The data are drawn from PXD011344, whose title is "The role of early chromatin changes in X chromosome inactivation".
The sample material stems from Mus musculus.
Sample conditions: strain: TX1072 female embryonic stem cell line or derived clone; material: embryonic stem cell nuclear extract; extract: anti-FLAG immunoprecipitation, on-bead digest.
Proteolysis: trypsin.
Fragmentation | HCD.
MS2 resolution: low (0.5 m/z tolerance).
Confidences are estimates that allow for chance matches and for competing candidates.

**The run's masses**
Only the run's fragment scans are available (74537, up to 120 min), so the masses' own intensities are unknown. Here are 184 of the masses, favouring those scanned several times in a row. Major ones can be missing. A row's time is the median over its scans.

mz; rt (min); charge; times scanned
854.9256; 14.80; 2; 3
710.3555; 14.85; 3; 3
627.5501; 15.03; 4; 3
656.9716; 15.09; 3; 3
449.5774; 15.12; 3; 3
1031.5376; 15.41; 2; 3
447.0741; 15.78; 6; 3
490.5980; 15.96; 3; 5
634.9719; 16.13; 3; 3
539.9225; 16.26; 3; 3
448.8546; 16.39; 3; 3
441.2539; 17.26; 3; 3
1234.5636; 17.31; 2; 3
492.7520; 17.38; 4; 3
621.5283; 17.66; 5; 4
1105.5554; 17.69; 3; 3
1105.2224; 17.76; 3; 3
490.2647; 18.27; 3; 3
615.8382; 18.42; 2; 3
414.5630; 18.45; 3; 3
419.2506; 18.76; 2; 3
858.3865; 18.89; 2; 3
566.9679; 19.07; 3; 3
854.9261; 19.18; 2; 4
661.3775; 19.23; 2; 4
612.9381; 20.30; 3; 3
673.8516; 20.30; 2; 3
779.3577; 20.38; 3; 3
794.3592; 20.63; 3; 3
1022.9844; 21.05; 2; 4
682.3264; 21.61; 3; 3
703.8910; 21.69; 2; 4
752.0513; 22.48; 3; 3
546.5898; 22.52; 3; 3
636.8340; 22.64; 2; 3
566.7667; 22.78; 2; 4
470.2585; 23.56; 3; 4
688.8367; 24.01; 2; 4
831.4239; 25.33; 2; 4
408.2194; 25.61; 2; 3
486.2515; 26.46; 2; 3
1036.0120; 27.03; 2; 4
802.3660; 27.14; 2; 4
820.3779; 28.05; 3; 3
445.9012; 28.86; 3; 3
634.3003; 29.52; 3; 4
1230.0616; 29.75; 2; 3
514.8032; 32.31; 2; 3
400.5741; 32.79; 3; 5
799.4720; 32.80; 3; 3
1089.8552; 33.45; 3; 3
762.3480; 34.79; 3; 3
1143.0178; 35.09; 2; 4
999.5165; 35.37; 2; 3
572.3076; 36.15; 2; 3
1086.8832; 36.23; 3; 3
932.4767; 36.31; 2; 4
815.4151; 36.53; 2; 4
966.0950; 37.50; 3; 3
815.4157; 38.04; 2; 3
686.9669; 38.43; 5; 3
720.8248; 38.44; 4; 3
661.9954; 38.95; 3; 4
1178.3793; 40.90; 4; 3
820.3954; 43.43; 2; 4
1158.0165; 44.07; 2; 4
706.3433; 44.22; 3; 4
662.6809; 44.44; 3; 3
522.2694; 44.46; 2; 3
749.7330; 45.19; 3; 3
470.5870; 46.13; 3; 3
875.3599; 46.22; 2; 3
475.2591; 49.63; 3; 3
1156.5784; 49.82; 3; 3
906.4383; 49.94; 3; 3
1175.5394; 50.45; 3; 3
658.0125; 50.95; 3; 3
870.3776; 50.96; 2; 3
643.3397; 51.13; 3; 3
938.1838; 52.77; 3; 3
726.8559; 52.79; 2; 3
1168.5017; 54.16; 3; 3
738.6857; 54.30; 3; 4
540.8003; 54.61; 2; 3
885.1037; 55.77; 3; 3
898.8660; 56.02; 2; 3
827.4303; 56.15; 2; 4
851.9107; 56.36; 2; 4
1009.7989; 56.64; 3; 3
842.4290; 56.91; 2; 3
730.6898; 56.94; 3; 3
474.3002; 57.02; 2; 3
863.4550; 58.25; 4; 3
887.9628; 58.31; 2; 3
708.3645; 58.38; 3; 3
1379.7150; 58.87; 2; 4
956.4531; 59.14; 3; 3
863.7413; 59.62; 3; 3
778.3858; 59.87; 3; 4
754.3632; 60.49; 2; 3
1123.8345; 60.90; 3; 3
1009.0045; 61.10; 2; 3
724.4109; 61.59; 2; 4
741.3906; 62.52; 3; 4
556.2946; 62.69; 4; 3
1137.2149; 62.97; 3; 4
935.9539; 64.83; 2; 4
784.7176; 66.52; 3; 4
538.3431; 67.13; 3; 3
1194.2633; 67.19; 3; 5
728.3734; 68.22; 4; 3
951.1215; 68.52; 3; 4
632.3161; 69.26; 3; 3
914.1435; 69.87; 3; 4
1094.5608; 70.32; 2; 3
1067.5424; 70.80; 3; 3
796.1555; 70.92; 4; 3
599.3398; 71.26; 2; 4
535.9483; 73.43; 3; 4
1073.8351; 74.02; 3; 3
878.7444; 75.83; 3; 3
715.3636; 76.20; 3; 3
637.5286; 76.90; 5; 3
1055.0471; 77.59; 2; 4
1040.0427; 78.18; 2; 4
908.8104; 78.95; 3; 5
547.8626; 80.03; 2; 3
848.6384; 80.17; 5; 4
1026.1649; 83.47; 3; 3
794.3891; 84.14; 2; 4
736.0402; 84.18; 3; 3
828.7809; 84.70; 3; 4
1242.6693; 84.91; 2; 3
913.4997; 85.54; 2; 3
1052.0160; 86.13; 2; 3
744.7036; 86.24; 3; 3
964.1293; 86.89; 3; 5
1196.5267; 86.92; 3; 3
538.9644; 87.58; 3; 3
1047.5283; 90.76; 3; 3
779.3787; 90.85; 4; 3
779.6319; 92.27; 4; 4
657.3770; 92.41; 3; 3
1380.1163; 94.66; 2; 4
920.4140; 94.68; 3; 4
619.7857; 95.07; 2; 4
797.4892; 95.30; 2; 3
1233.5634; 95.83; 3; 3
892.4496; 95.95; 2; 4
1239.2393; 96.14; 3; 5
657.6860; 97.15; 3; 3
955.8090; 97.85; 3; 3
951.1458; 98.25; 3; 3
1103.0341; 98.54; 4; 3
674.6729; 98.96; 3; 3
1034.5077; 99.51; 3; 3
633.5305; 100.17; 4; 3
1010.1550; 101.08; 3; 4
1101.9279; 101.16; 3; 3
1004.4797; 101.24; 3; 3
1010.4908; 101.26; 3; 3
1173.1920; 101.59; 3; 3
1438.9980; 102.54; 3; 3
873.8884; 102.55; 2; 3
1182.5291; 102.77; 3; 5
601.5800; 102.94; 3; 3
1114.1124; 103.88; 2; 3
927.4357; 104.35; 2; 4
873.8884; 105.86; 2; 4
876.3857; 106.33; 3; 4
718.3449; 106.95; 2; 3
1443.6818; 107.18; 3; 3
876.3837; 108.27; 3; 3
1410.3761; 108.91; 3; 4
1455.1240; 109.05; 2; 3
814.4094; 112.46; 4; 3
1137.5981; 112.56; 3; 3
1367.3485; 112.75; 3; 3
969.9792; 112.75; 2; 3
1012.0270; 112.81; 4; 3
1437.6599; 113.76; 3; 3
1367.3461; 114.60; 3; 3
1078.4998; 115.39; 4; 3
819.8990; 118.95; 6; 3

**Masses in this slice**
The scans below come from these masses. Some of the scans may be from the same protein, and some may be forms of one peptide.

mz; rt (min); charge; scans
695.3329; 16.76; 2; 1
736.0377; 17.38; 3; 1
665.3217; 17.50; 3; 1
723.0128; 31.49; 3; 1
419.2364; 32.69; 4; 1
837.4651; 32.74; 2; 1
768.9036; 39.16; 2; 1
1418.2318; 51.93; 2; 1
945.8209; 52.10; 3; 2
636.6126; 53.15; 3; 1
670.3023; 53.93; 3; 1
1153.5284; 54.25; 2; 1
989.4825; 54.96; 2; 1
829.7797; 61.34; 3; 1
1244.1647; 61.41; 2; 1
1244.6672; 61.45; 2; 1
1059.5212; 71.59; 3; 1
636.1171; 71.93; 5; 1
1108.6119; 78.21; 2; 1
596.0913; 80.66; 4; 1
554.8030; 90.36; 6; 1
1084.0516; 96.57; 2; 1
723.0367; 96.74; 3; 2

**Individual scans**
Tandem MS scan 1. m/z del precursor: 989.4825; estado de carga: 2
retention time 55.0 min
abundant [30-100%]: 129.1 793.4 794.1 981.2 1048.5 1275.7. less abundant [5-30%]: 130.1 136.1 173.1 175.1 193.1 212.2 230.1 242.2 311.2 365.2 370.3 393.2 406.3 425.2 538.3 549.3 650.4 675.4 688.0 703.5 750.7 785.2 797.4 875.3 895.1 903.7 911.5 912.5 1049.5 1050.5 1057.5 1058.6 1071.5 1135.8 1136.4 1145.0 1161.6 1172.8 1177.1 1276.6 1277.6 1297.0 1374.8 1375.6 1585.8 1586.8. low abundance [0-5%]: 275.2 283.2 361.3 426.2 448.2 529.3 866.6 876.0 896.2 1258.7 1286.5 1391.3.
Proposed peptide: TAGYPNVNIHNFTTSWR
Assignment confidence: 0.99
From: Spectrin beta chain, non-erythrocytic 1 (Sptbn1, Q62261)
Fragment ions: y1 175.1 | y2 361.3 | y3 448.2 | y4 549.3 | y5 650.4 | y6 797.4 | y7 911.5 | y8 1048.5 | y9 1161.6 | y10 1275.7 | y11 1374.8 | y11++ 688.0 | y13 1585.8 | y13++ 793.4 | y14++ 875.3 | y15++ 903.7 | b2 173.1 | b3 230.1 | b4 393.2 | b7 703.5 | y10-NH3 1258.7 | b3-H2O 212.2 | a4 365.2 | a7 675.4 | immonium Y 136.1 | y10 M+1 1276.6 | y11 M+1 1375.6 | y13 M+1 1586.8

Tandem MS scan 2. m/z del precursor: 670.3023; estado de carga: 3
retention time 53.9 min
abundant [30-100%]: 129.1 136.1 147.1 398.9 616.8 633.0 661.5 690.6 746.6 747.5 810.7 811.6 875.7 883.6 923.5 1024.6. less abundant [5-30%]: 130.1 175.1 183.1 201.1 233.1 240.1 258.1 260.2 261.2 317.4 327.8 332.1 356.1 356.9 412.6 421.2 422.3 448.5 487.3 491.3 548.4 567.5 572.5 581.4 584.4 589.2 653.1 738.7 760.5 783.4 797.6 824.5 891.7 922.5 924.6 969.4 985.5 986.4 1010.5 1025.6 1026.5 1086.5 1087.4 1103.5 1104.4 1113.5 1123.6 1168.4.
Proposed peptide: unidentified

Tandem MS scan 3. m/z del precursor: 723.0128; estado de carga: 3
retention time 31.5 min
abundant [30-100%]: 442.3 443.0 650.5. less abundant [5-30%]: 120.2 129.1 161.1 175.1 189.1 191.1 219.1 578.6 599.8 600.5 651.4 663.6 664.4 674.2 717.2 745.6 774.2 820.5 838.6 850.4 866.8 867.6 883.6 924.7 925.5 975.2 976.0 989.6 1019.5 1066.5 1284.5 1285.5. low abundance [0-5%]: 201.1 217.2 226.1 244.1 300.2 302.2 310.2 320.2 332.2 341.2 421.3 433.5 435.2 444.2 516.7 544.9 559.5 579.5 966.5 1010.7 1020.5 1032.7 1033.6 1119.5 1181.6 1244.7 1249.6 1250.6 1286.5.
Proposed peptide: FATDGEGYKPCDPQVIRDR
Assignment confidence: 0.99
From: Spectrin beta chain, non-erythrocytic 1 (Sptbn1, Q62261)
Fragment ions: y1 175.1 | y7 883.6 | y7++ 442.3 | y10++ 599.8 | y11+++ 443.0 | y12++ 745.6 | y13++ 774.2 | y14++ 838.6 | y15++ 866.8 | y15+++ 578.6 | y16++ 924.7 | y17++ 975.2 | y17+++ 650.5 | y18++ 1010.7 | y18+++ 674.2 | b2 219.1 | b3 320.2 | b4 435.2 | b10 1066.5 | b12 1284.5 | b2-H2O 201.1 | b3-H2O 302.2 | a2 191.1 | p-H2O+++ 717.2 | b12 M+1 1285.5

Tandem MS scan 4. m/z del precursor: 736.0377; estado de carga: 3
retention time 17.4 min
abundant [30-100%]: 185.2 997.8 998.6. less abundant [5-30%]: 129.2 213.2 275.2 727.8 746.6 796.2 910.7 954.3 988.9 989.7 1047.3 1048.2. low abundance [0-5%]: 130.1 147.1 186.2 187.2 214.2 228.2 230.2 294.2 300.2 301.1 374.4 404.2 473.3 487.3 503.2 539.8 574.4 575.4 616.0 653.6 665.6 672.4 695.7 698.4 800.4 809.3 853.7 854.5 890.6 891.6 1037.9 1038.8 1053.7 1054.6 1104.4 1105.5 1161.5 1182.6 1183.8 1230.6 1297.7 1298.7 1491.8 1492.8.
Proposed peptide: IVSSNDVGHDEYSTQSLVKK
Assignment confidence: 0.99
From: Spectrin beta chain, non-erythrocytic 1 (Sptbn1, Q62261)
Fragment ions: y1 147.1 | y2 275.2 | y3 374.4 | y5 574.4 | y8 890.6 | y9 1053.7 | y10 1182.6 | y11 1297.7 | y13 1491.8 | y13++ 746.6 | y14++ 796.2 | y15++ 853.7 | y16++ 910.7 | y17++ 954.3 | y18++ 997.8 | y18+++ 665.6 | y19++ 1047.3 | b2 213.2 | b3 300.2 | y1-H2O 129.2 | a2 185.2 | y18-H2O++ or y18-NH3++ 988.9 | y5 M+1 575.4 | y9 M+1 1054.6 | y10 M+1 1183.8 | y11 M+1 1298.7 | y13 M+1 1492.8

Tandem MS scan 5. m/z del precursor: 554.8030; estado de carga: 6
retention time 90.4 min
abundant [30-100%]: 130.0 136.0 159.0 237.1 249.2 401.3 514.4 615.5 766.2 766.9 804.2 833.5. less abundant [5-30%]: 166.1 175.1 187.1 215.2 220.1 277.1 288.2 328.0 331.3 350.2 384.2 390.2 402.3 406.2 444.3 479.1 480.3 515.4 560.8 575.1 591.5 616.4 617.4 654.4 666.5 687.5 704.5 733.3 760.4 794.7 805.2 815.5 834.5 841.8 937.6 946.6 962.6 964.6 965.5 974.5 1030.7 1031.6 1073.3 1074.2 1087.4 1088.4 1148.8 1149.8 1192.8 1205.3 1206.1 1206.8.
Proposed peptide: VHLENMGSHDIVDGNHRLTLGLIWTIILR via the M+1 peak
Assignment confidence: 0.90
Also possible: VHLENMGSHDIVDGN[Deamidated]HRLTLGLIWTIILR 0.05
A deamidated peptide is hard to tell from a heavier isotope of the unmodified one.
From: Spectrin beta chain, non-erythrocytic 1 (Sptbn1, Q62261)
Fragment ions (first sequence): y1 175.1 | y2 288.2 | y3 401.3 | y4 514.4 | y5 615.5 | b2 237.1 | b3 350.2 | b10++ 560.8 | b21++ 1148.8 | b21+++ 766.2 | b22++ 1205.3 | b22+++ 804.2 | immonium W 159.0 | y3 M+1 402.3 | y4 M+1 515.4 | y5 M+1 616.4

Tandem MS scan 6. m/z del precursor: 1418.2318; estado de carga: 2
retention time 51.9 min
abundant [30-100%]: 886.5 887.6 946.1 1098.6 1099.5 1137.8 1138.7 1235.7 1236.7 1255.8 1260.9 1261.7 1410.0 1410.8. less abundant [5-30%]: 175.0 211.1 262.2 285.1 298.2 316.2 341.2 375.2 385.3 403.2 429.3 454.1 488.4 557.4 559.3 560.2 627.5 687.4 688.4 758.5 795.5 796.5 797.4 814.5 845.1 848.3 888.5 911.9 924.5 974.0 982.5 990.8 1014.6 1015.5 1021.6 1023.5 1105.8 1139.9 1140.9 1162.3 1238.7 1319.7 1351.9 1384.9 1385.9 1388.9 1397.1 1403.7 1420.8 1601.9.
Proposed peptide: LSDLQKEAEKLESEHPDQAQAILSR
Assignment confidence: 0.99
From: Spectrin beta chain, non-erythrocytic 1 (Sptbn1, Q62261)
Fragment ions: y1 175.0 | y2 262.2 | y3 375.2 | y4 488.4 | y5 559.3 | y6 687.4 | y7 758.5 | y8 886.5 | y10 1098.6 | y11 1235.7 | y22++ 1260.9 | b3 316.2 | b4 429.3 | b5 557.4 | b7 814.5 | b9 1014.6 | b11 1255.8 | b12 1384.9 | b3-H2O 298.2 | b7-H2O 796.5 | b11-NH3 1238.7 | y6 M+1 688.4 | y8 M+1 887.6 | y10 M+1 1099.5 | b12 M+1 1385.9

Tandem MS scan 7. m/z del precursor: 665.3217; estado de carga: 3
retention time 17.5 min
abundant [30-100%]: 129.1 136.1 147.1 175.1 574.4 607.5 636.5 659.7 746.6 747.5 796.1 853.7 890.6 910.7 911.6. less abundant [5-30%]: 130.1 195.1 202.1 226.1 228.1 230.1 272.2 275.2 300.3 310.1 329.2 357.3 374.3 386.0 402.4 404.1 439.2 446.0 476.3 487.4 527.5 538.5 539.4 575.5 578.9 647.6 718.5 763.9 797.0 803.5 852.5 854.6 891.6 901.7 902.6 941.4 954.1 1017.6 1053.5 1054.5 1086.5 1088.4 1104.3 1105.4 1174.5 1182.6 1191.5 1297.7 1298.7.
Compared with scan 4, this peptide measures about 212.15 Da lighter. The peaks in common include that scan's y9, y10, y11, y13++, y14++, y15++, y16++ and y17++.
Proposed peptide: SSNDVGHDEYSTQSLVKK
Assignment confidence: 0.99
From: Spectrin beta chain, non-erythrocytic 1 (Sptbn1, Q62261)
Fragment ions: y2 275.2 | y3 374.3 | y4 487.4 | y5 574.4 | y7 803.5 | y7++ 402.4 | y8 890.6 | y8++ 446.0 | y9 1053.5 | y9++ 527.5 | y10 1182.6 | y11 1297.7 | y13++ 746.6 | y14++ 796.1 | y15++ 853.7 | y16++ 910.7 | y16+++ 607.5 | y17++ 954.1 | y17+++ 636.5 | b2 175.1 | b4 404.1 | b9 941.4 | b11 1191.5 | y1-H2O 129.1 | y3-NH3 357.3 | b3-NH3 272.2 | b10-H2O 1086.5 | b11-NH3 1174.5 | y1 or a2 147.1 | p-H2O+++ 659.7 | immonium Y 136.1 | y5 M+1 575.5 | y8 M+1 891.6 | y9 M+1 1054.5 | y11 M+1 1298.7

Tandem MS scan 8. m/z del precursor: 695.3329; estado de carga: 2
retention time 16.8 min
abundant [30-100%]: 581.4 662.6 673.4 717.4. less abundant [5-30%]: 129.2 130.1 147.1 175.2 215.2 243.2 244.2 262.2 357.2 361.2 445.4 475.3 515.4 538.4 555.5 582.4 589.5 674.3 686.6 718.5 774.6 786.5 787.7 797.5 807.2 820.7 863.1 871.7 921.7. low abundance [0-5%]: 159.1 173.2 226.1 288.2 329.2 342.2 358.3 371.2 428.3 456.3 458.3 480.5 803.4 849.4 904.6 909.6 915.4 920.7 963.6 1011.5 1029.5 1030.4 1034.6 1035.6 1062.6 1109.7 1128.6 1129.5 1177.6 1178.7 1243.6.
Proposed peptide: MRIHC[Dioxidation]LENVDK
Assignment confidence: 0.75
Also possible: M[Dioxidation]RIHCLENVDK 0.05; another sequence or form 0.20
Same sequence; the site is what is uncertain.
From: Spectrin beta chain, non-erythrocytic 1 (Sptbn1, Q62261) (or a close relative), if the peptide is right
Fragment ions (first sequence): y1 147.1 | y2 262.2 | y3 361.2 | y4 475.3 | y6 717.4 | b2 288.2 | b4 538.4 | b5 673.4 | b6 786.5 | b7 915.4 | b8 1029.5 | b8++ 515.4 | b9 1128.6 | b10 1243.6 | y1-H2O 129.2 | y2-H2O 244.2 | b8-H2O 1011.5 | p-H2O++ 686.6 | b5 M+1 674.3 | y6 M+1 718.5 | b9 M+1 1129.5

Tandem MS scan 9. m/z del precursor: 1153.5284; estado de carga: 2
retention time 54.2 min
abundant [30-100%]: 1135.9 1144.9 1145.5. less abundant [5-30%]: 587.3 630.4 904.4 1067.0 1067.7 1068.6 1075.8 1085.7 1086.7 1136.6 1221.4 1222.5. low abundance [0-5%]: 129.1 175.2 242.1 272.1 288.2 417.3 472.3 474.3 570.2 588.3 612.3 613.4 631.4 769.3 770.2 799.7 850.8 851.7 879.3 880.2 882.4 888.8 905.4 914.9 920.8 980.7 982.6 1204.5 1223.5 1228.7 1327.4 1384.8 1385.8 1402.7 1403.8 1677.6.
Proposed peptide: RDAEDAMDAMDGAVLDGRELR
Assignment confidence: 0.99
From: Serine/arginine-rich splicing factor 2 (Srsf2, Q62093)
Fragment ions: y1 175.2 | y2 288.2 | y3 417.3 | y5 630.4 | y10 1085.7 | y13 1402.7 | y20++ 1075.8 | b2 272.1 | b4 472.3 | b5 587.3 | b8 904.4 | b11 1221.4 | y10-H2O 1067.7 | y13-H2O 1384.8 | b5-NH3 570.2 | b11-NH3 1204.5 | a1 129.1 | p-H2O++ 1144.9 | b5 M+1 588.3 | y5 M+1 631.4 | b8 M+1 905.4 | y10 M+1 1086.7 | b11 M+1 1222.5 | y13 M+1 1403.8

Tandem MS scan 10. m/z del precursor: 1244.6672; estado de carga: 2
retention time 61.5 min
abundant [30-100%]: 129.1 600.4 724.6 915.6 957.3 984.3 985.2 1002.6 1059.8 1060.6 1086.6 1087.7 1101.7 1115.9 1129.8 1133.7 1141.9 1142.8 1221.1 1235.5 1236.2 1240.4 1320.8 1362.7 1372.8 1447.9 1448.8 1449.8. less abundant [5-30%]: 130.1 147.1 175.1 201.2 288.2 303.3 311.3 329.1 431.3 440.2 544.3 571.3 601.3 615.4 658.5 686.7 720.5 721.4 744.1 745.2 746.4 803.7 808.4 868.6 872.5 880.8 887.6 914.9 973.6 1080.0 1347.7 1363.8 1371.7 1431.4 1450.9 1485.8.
Proposed peptide: TKVIESTQDLGNDLAGVMALQRK via the M+1 peak
Assignment confidence: 0.99
From: Spectrin beta chain, non-erythrocytic 1 (Sptbn1, Q62261)
Fragment ions: y1 147.1 | y2 303.3 | y3 431.3 | y4 544.3 | y5 615.4 | y9 973.6 | y10 1086.6 | y13 1372.8 | y14 1485.8 | y17++ 915.6 | y21++ 1129.8 | b3 329.1 | b5 571.3 | b6 658.5 | b8 887.6 | b9 1002.6 | b10 1115.9 | y1-H2O 129.1 | b3-H2O 311.3 | p-H2O++ 1235.5

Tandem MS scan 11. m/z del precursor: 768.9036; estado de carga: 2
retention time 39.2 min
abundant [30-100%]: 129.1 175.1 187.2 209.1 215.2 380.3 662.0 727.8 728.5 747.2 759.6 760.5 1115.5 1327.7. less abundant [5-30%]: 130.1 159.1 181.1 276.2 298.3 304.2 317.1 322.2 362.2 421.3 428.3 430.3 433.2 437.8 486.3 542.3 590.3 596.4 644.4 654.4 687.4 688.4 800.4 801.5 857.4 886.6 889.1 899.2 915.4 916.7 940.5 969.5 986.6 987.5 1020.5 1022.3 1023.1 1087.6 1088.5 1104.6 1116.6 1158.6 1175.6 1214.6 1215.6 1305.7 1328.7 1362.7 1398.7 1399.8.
Proposed peptide: HALVEADIAIQ[Deamidated]AER
Assignment confidence: 0.55
Also possible: another sequence or form 0.45
From: Spectrin beta chain, non-erythrocytic 1 (Sptbn1, Q62261), if the peptide is right
Fragment ions: y1 175.1 | y6 688.4 | y7 801.5 | y9 987.5 | y10 1116.6 | y11 1215.6 | y12 1328.7 | y13 1399.8 | b2 209.1 | b3 322.2 | b4 421.3 | b13 1362.7 | y4-H2O 486.3 | y9-H2O 969.5 | a2 181.1 | y2 or b3-H2O 304.2 | p-H2O++ 759.6

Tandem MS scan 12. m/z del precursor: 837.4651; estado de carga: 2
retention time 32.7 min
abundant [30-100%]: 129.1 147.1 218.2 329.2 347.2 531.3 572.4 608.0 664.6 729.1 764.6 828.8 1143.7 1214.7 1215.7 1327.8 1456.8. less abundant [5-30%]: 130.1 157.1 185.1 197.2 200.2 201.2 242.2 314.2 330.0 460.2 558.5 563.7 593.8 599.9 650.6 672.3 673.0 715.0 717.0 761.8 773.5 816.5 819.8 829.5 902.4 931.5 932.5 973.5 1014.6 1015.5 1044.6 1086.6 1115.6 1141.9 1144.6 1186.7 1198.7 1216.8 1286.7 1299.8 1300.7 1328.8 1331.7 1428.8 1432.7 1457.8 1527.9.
Proposed peptide: KLTGMERDLVAIEAK
Assignment confidence: 0.99
From: Spectrin beta chain, non-erythrocytic 1 (Sptbn1, Q62261)
Fragment ions: y1 147.1 | y2 218.2 | y3 347.2 | y4 460.2 | y9 1014.6 | y10 1143.7 | y12 1331.7 | y13 1432.7 | y13++ 717.0 | y14++ 773.5 | b2 242.2 | b7 816.5 | b8 931.5 | b9 1044.6 | b11 1214.7 | b11++ 608.0 | b12 1327.8 | b12++ 664.6 | b13 1456.8 | b13++ 729.1 | b14 1527.9 | y1-H2O 129.1 | y2-H2O 200.2 | y3-H2O 329.2 | a10 1115.6 | a12 1299.8 | a13 1428.8 | y5 or b5 531.3 | y10++ or b10++ 572.4 | b14++ or y14-H2O++ 764.6 | p-H2O++ 828.8 | b8 M+1 932.5 | y9 M+1 1015.5 | y10 M+1 1144.6 | b11 M+1 1215.7 | b12 M+1 1328.8 | b13 M+1 1457.8

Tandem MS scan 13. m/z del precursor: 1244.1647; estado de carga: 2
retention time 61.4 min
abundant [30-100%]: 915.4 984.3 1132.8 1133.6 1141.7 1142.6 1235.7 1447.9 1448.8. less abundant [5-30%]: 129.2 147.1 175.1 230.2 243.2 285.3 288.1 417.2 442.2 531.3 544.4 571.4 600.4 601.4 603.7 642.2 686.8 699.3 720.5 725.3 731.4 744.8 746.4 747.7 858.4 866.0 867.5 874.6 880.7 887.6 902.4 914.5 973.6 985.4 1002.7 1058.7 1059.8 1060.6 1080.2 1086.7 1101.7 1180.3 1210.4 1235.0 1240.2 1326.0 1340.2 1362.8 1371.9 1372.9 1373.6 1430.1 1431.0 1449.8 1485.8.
Proposed peptide: TKVIESTQDLGNDLAGVMALQRK
Assignment confidence: 0.98
From: Spectrin beta chain, non-erythrocytic 1 (Sptbn1, Q62261)
Fragment ions: y1 147.1 | y4 544.4 | y6 746.4 | y8 902.4 | y9 973.6 | y10 1086.7 | y11++ 601.4 | y13 1372.9 | y13++ 686.8 | y14 1485.8 | y17++ 915.4 | y20++ 1080.2 | b2 230.2 | b4 442.2 | b5 571.4 | b8 887.6 | b9 1002.7 | y1-H2O 129.2 | y2-H2O 285.3 | a7 731.4 | p-H2O++ 1235.0

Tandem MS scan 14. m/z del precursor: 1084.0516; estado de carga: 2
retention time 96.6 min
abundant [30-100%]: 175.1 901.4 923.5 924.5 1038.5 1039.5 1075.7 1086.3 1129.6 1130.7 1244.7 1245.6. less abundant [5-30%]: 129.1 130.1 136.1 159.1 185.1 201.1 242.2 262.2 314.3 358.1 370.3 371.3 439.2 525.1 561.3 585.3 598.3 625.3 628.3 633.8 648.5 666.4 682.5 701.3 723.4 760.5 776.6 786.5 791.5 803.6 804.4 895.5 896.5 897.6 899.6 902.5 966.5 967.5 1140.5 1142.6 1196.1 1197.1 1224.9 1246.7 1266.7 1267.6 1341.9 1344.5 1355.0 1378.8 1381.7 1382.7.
Proposed peptide: LQQFLRDLDDFQSWLSR
Assignment confidence: 0.99
From: Spectrin beta chain, non-erythrocytic 1 (Sptbn1, Q62261)
Fragment ions: y1 175.1 | y2 262.2 | y4 561.3 | y5 648.5 | y6 776.6 | y7 923.5 | y8 1038.5 | y10 1266.7 | y10++ 633.8 | y11 1381.7 | y14++ 899.6 | b2 242.2 | b3 370.3 | b6 786.5 | b7 901.4 | b9 1129.6 | b10 1244.7 | b12++ or y12-H2O++ 760.5 | immonium W 159.1 | b7 M+1 902.5 | y7 M+1 924.5 | y8 M+1 1039.5 | b9 M+1 1130.7 | y10 M+1 1267.6

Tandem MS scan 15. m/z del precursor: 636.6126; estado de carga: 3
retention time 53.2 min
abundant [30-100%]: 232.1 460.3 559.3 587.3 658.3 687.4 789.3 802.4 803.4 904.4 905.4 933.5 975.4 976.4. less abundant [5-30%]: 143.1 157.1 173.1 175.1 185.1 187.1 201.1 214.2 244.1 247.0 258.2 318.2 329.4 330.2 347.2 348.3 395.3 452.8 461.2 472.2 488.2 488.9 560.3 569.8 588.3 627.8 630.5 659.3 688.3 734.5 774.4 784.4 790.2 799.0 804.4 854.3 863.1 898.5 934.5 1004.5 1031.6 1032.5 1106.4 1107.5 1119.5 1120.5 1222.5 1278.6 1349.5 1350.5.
Relative to scan 9, this peptide measures about 398.23 Da lighter. Shared peaks include that scan's b4, b5, b8 and y1. Shifted by that mass: scan 9's y5 to 232.1 (y2 here), y10 to 687.4 (y7 here), y13 to 1004.5 (y10 here).
Proposed peptide: RDAEDAMDAMDGAVLDGR
Assignment confidence: 0.99
From: Serine/arginine-rich splicing factor 2 (Srsf2, Q62093)
Fragment ions: y1 175.1 | y2 232.1 | y3 347.2 | y4 460.3 | y5 559.3 | y6 630.5 | y7 687.4 | y8 802.4 | y9 933.5 | y10 1004.5 | y11 1119.5 | b4 472.2 | b5 587.3 | b6 658.3 | b7 789.3 | b7++ 395.3 | b8 904.4 | b8++ 452.8 | b9 975.4 | b9++ 488.2 | b10 1106.4 | b12 1278.6 | b13 1349.5 | y1-H2O 157.1 | y2-H2O 214.2 | y8-H2O 784.4 | y15-H2O++ 774.4 | a2 244.1 | y4 M+1 461.2 | b5 M+1 588.3 | b6 M+1 659.3 | y7 M+1 688.3 | b7 M+1 790.2 | y8 M+1 803.4 | b8 M+1 905.4 | y9 M+1 934.5 | b9 M+1 976.4 | y11 M+1 1120.5 | b13 M+1 1350.5

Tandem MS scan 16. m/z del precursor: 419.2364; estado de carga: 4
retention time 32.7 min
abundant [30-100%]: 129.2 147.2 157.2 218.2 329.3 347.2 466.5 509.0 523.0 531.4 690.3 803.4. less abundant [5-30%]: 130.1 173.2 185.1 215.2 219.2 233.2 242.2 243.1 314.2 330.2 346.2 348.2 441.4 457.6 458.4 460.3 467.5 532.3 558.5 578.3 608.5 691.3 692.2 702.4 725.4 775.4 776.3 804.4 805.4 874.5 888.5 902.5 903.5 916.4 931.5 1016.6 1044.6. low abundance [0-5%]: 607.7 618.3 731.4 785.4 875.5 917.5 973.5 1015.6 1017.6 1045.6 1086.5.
Same neutral mass as scan 12, in a different charge state and at about the same time. Recurring here: scan 12's b2, b8, b9, y1, y2, y3 and y4.
Proposed peptide: KLTGMERDLVAIEAK
Assignment confidence: 0.99
From: Spectrin beta chain, non-erythrocytic 1 (Sptbn1, Q62261)
Fragment ions: y1 147.2 | y2 218.2 | y3 347.2 | y4 460.3 | b2 242.2 | b8 931.5 | b8++ 466.5 | b9 1044.6 | b9++ 523.0 | y1-H2O 129.2 | y3-H2O 329.3 | y5 or b5 531.4 | b9 M+1 1045.6

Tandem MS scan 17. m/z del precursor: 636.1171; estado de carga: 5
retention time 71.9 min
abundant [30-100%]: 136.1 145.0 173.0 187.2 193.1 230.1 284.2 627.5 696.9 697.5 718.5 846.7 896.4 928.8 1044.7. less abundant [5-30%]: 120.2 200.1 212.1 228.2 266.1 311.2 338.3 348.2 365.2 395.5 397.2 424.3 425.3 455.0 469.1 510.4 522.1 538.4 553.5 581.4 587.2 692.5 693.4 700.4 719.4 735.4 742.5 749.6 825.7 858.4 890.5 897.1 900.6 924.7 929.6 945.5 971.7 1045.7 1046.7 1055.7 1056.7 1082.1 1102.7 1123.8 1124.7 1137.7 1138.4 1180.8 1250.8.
Proposed peptide: TAGYPNVNIHNFTTSWRDGMAFNALIHK via the M+1 peak
Assignment confidence: 0.70
Also possible: TAGYPNVNIHNFTTSWRDGMAFN[Deamidated]ALIHK 0.05; TAGYPNVNIHN[Deamidated]FTTSWRDGMAFNALIHK 0.05; another sequence or form 0.20
From: Spectrin beta chain, non-erythrocytic 1 (Sptbn1, Q62261)
Fragment ions (first sequence): y2 284.2 | y3 397.2 | y4 510.4 | y5 581.4 | y6++ 348.2 | y9 1044.7 | y16++ 924.7 | y22+++ 858.4 | y23+++ 896.4 | y24+++ 928.8 | b2 173.0 | b3 230.1 | b18+++ 692.5 | y2-H2O 266.1 | b3-H2O 212.1 | b6-NH3 587.2 | b17-H2O++ 971.7 | a2 145.0 | a4 365.2 | immonium F 120.2 | immonium Y 136.1 | y9 M+1 1045.7

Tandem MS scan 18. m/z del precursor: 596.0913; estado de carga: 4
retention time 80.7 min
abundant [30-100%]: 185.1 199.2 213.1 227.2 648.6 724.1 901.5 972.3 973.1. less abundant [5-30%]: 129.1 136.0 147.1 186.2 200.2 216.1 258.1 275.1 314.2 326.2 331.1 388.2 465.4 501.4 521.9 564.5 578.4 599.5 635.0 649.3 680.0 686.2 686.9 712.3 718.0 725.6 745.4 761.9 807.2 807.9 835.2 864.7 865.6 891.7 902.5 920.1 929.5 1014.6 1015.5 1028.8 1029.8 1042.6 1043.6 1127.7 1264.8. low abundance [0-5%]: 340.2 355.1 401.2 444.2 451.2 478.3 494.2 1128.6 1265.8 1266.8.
Proposed peptide: VLLLSQDYGKHLLGVEDLLQK
Assignment confidence: 0.99
From: Spectrin beta chain, non-erythrocytic 1 (Sptbn1, Q62261)
Fragment ions: y1 147.1 | y2 275.1 | y3 388.2 | y4 501.4 | y6 745.4 | y8 901.5 | y9 1014.6 | y10 1127.7 | y10++ 564.5 | y11 1264.8 | y13++ 725.6 | y14++ 807.2 | y15++ 864.7 | y17++ 972.3 | y17+++ 648.6 | y18++ 1028.8 | y18+++ 686.2 | y19+++ 724.1 | b2 213.1 | b3 326.2 | y1-H2O 129.1 | y2-NH3 258.1 | a2 185.1 | immonium Y 136.0 | y8 M+1 902.5 | y9 M+1 1015.5 | y10 M+1 1128.6 | y11 M+1 1265.8

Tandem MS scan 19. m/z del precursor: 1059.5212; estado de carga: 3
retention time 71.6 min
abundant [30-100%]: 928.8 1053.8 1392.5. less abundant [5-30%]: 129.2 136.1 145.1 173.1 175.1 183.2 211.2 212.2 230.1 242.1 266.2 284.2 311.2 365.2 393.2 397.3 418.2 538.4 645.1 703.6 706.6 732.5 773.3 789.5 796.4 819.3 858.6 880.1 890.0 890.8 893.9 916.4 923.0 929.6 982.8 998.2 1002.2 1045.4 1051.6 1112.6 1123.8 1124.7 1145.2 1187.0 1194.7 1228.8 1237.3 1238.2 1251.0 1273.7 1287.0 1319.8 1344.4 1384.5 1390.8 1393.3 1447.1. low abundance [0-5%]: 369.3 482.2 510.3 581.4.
Proposed peptide: TAGYPNVNIHN[Deamidated]FTTSWRDGMAFNALIHK
Assignment confidence: 0.25
Also possible: TAGYPNVNIHNFTTSWRDGMAFN[Deamidated]ALIHK 0.25; TAGYPNVN[Deamidated]IHNFTTSWRDGMAFNALIHK 0.15; TAGYPNVNIHNFTTSWRDGMAFNALIHK via the M+1 peak 0.15; another sequence or form 0.20
From: Spectrin beta chain, non-erythrocytic 1 (Sptbn1, Q62261), if the peptide is right
Fragment ions (first sequence): y2 284.2 | y3 397.3 | y4 510.3 | y5 581.4 | y17++ 998.2 | y22++ 1287.0 | y22+++ 858.6 | y23++ 1344.4 | y24++ 1392.5 | y24+++ 928.8 | y26+++ 1002.2 | b2 173.1 | b3 230.1 | b4 393.2 | b7 703.6 | b24+++ 890.0 | b25++ 1390.8 | b26++ 1447.1 | y1-H2O 129.2 | y2-H2O 266.2 | y21-H2O++ 1228.8 | b3-H2O 212.2 | b16-H2O++ 893.9 | a2 145.1 | a4 365.2 | b20-H2O++ or y19++ 1123.8 | p-H2O+++ 1053.8 | immonium Y 136.1

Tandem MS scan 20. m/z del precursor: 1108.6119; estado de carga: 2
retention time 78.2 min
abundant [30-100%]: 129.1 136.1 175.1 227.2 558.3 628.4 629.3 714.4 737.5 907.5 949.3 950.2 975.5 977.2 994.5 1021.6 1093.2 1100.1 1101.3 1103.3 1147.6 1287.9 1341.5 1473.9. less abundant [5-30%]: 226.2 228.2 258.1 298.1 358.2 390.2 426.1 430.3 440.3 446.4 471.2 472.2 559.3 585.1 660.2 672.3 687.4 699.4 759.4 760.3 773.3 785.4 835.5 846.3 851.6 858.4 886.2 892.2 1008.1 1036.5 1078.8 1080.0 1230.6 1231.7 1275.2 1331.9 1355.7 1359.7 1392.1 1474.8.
Proposed peptide: IIYIREQWANLEQLSAIR
Assignment confidence: 0.99
From: Spectrin beta chain, non-erythrocytic 1 (Sptbn1, Q62261)
Fragment ions: y1 175.1 | y4 446.4 | y6 687.4 | y10++ 558.3 | b2 227.2 | b3 390.2 | b10 1287.9 | b14++ 886.2 | b17++ 1021.6 | immonium Y 136.1

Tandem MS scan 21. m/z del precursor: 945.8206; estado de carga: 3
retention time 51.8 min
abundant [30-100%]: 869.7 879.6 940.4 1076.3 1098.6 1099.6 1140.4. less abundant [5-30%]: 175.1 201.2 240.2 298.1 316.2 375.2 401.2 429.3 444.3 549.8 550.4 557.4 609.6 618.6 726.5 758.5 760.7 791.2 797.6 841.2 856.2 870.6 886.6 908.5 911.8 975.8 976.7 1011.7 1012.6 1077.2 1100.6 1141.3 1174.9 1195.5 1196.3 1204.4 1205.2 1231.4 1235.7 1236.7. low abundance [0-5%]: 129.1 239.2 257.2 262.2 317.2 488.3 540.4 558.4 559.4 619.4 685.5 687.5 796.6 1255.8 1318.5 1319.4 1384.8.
The same neutral mass as scan 6, at another charge and at about the same time. Shared peaks include scan 6's y3, y4, y5, y6, y7, y8, y10 and y11.
Proposed peptide: LSDLQKEAEKLESEHPDQAQAILSR
Assignment confidence: 0.99
From: Spectrin beta chain, non-erythrocytic 1 (Sptbn1, Q62261)
Fragment ions: y1 175.1 | y2 262.2 | y3 375.2 | y4 488.3 | y5 559.4 | y6 687.5 | y7 758.5 | y8 886.6 | y10 1098.6 | y10++ 549.8 | y11 1235.7 | y11++ 618.6 | y13++ 726.5 | y14++ 791.2 | y16++ 911.8 | y18++ 1011.7 | y19++ 1076.3 | y20++ 1140.4 | y20+++ 760.7 | y21++ 1204.4 | y22+++ 841.2 | y23++ 1318.5 | y23+++ 879.6 | y24+++ 908.5 | b2 201.2 | b3 316.2 | b4 429.3 | b5 557.4 | b6 685.5 | b11 1255.8 | b12 1384.8 | b15++ 869.7 | b22++ 1231.4 | b3-H2O 298.1 | b5-NH3 540.4 | b7-H2O 796.6 | a4 401.2 | b17++ or y17++ 975.8 | b5 M+1 558.4 | y10 M+1 1099.6 | y11 M+1 1236.7

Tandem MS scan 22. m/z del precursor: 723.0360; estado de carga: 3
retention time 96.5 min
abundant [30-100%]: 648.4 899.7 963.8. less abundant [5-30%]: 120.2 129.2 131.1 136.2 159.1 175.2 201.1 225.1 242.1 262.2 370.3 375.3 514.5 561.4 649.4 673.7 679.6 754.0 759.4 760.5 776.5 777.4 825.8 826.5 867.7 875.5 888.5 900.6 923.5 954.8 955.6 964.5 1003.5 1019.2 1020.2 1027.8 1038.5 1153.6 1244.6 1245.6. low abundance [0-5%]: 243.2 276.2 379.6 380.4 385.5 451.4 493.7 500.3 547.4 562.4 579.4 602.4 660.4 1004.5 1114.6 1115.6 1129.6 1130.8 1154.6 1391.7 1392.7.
The same neutral mass as scan 14, in a different charge state and at about the same time. Recurring here: scan 14's y1, y2, y4, y5, y6, y7, y8 and y14++.
Proposed peptide: LQQFLRDLDDFQSWLSR
Assignment confidence: 0.99
From: Spectrin beta chain, non-erythrocytic 1 (Sptbn1, Q62261)
Fragment ions: y1 175.2 | y2 262.2 | y3 375.3 | y4 561.4 | y5 648.4 | y6 776.5 | y7 923.5 | y8 1038.5 | y9 1153.6 | y14++ 899.7 | y15++ 963.8 | y16++ 1027.8 | b2 242.1 | b3 370.3 | b7++ 451.4 | b9 1129.6 | b10 1244.6 | b11 1391.7 | y6-NH3 759.4 | b2-NH3 225.1 | b4-NH3 500.3 | a5 602.4 | b12++ or y12-H2O++ 760.5 | immonium F 120.2 | immonium W 159.1 | y4 M+1 562.4 | y5 M+1 649.4 | y6 M+1 777.4 | y9 M+1 1154.6 | b10 M+1 1245.6 | b11 M+1 1392.7

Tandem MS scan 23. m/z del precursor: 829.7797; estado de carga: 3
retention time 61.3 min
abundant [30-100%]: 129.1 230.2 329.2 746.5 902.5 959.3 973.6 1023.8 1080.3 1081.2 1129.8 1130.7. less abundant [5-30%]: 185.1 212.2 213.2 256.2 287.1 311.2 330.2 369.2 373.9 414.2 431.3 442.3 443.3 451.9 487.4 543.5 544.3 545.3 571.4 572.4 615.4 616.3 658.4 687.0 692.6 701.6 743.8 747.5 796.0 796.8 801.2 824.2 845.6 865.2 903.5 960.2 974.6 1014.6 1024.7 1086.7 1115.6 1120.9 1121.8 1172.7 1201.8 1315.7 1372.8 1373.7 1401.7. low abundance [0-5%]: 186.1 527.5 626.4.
Same neutral mass as scan 13, at another charge and at about the same time. Recurring here: that scan's y4, y6, y8, y9, y10, y13, y13++ and y20++.
Proposed peptide: TKVIESTQDLGNDLAGVMALQRK
Assignment confidence: 0.99
From: Spectrin beta chain, non-erythrocytic 1 (Sptbn1, Q62261)
Fragment ions: y3 431.3 | y4 544.3 | y5 615.4 | y6 746.5 | y6++ 373.9 | y7 845.6 | y8 902.5 | y8++ 451.9 | y9 973.6 | y9++ 487.4 | y10 1086.7 | y11 1201.8 | y12 1315.7 | y13 1372.8 | y13++ 687.0 | y14++ 743.8 | y15++ 801.2 | y16++ 865.2 | y18++ 959.3 | y19++ 1023.8 | y20++ 1080.3 | y21++ 1129.8 | b2 230.2 | b3 329.2 | b4 442.3 | b5 571.4 | b6 658.4 | b10 1115.6 | b11 1172.7 | b13 1401.7 | b13++ 701.6 | y1-H2O 129.1 | y4-NH3 527.5 | y19-H2O++ 1014.6 | b2-H2O 212.2 | b3-H2O 311.2 | b13-H2O++ 692.6 | p-H2O+++ 824.2 | b4 M+1 443.3 | y4 M+1 545.3 | b5 M+1 572.4 | y5 M+1 616.3 | y6 M+1 747.5 | y8 M+1 903.5 | y9 M+1 974.6 | y13 M+1 1373.7

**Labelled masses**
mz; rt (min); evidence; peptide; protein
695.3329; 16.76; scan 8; MRIHC[Dioxidation]LENVDK (uncertain); Sptbn1 (or a close relative), if the peptide is right
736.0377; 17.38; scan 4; IVSSNDVGHDEYSTQSLVKK; Sptbn1
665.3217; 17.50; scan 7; SSNDVGHDEYSTQSLVKK; Sptbn1
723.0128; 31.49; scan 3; FATDGEGYKPCDPQVIRDR; Sptbn1
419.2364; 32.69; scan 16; KLTGMERDLVAIEAK; Sptbn1
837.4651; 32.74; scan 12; KLTGMERDLVAIEAK; Sptbn1
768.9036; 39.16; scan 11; HALVEADIAIQ[Deamidated]AER (uncertain); Sptbn1, if the peptide is right
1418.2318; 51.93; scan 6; LSDLQKEAEKLESEHPDQAQAILSR; Sptbn1
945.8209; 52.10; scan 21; LSDLQKEAEKLESEHPDQAQAILSR; Sptbn1
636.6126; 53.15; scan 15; RDAEDAMDAMDGAVLDGR; Srsf2
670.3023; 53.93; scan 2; unassigned; -
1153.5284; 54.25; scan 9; RDAEDAMDAMDGAVLDGRELR; Srsf2
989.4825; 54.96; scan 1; TAGYPNVNIHNFTTSWR; Sptbn1
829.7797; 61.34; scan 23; TKVIESTQDLGNDLAGVMALQRK; Sptbn1
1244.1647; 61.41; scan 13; TKVIESTQDLGNDLAGVMALQRK; Sptbn1
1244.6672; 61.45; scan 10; TKVIESTQDLGNDLAGVMALQRK via the M+1 peak; Sptbn1
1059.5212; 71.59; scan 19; TAGYPNVNIHN[Deamidated]FTTSWRDGMAFNALIHK (only a guess); Sptbn1, if the peptide is right
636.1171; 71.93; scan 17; TAGYPNVNIHNFTTSWRDGMAFNALIHK via the M+1 peak (modification uncertain); Sptbn1
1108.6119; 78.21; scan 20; IIYIREQWANLEQLSAIR; Sptbn1
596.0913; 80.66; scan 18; VLLLSQDYGKHLLGVEDLLQK; Sptbn1
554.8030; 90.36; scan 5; VHLENMGSHDIVDGNHRLTLGLIWTIILR via the M+1 peak; Sptbn1
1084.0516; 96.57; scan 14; LQQFLRDLDDFQSWLSR; Sptbn1
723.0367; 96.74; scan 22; LQQFLRDLDDFQSWLSR; Sptbn1

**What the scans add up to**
- Scans 1, 3, 4, 5, 6, 7, 10, 12, 13, 14, 16, 17, 18, 20, 21, 22 and 23: 12 peptides of Spectrin beta chain, non-erythrocytic 1 (Sptbn1, Q62261). These scans cover residues 128-156, 187-214, 549-569, 594-612, 719-736, 766-785, 975-1036 and 1064-1080 of its 2363 residues. Scans 8, 11 and 19 may belong here too.
- Scans 9 and 15: 2 peptides of Serine/arginine-rich splicing factor 2 (Srsf2, Q62093). These scans cover residues 66-86 of its 221 residues.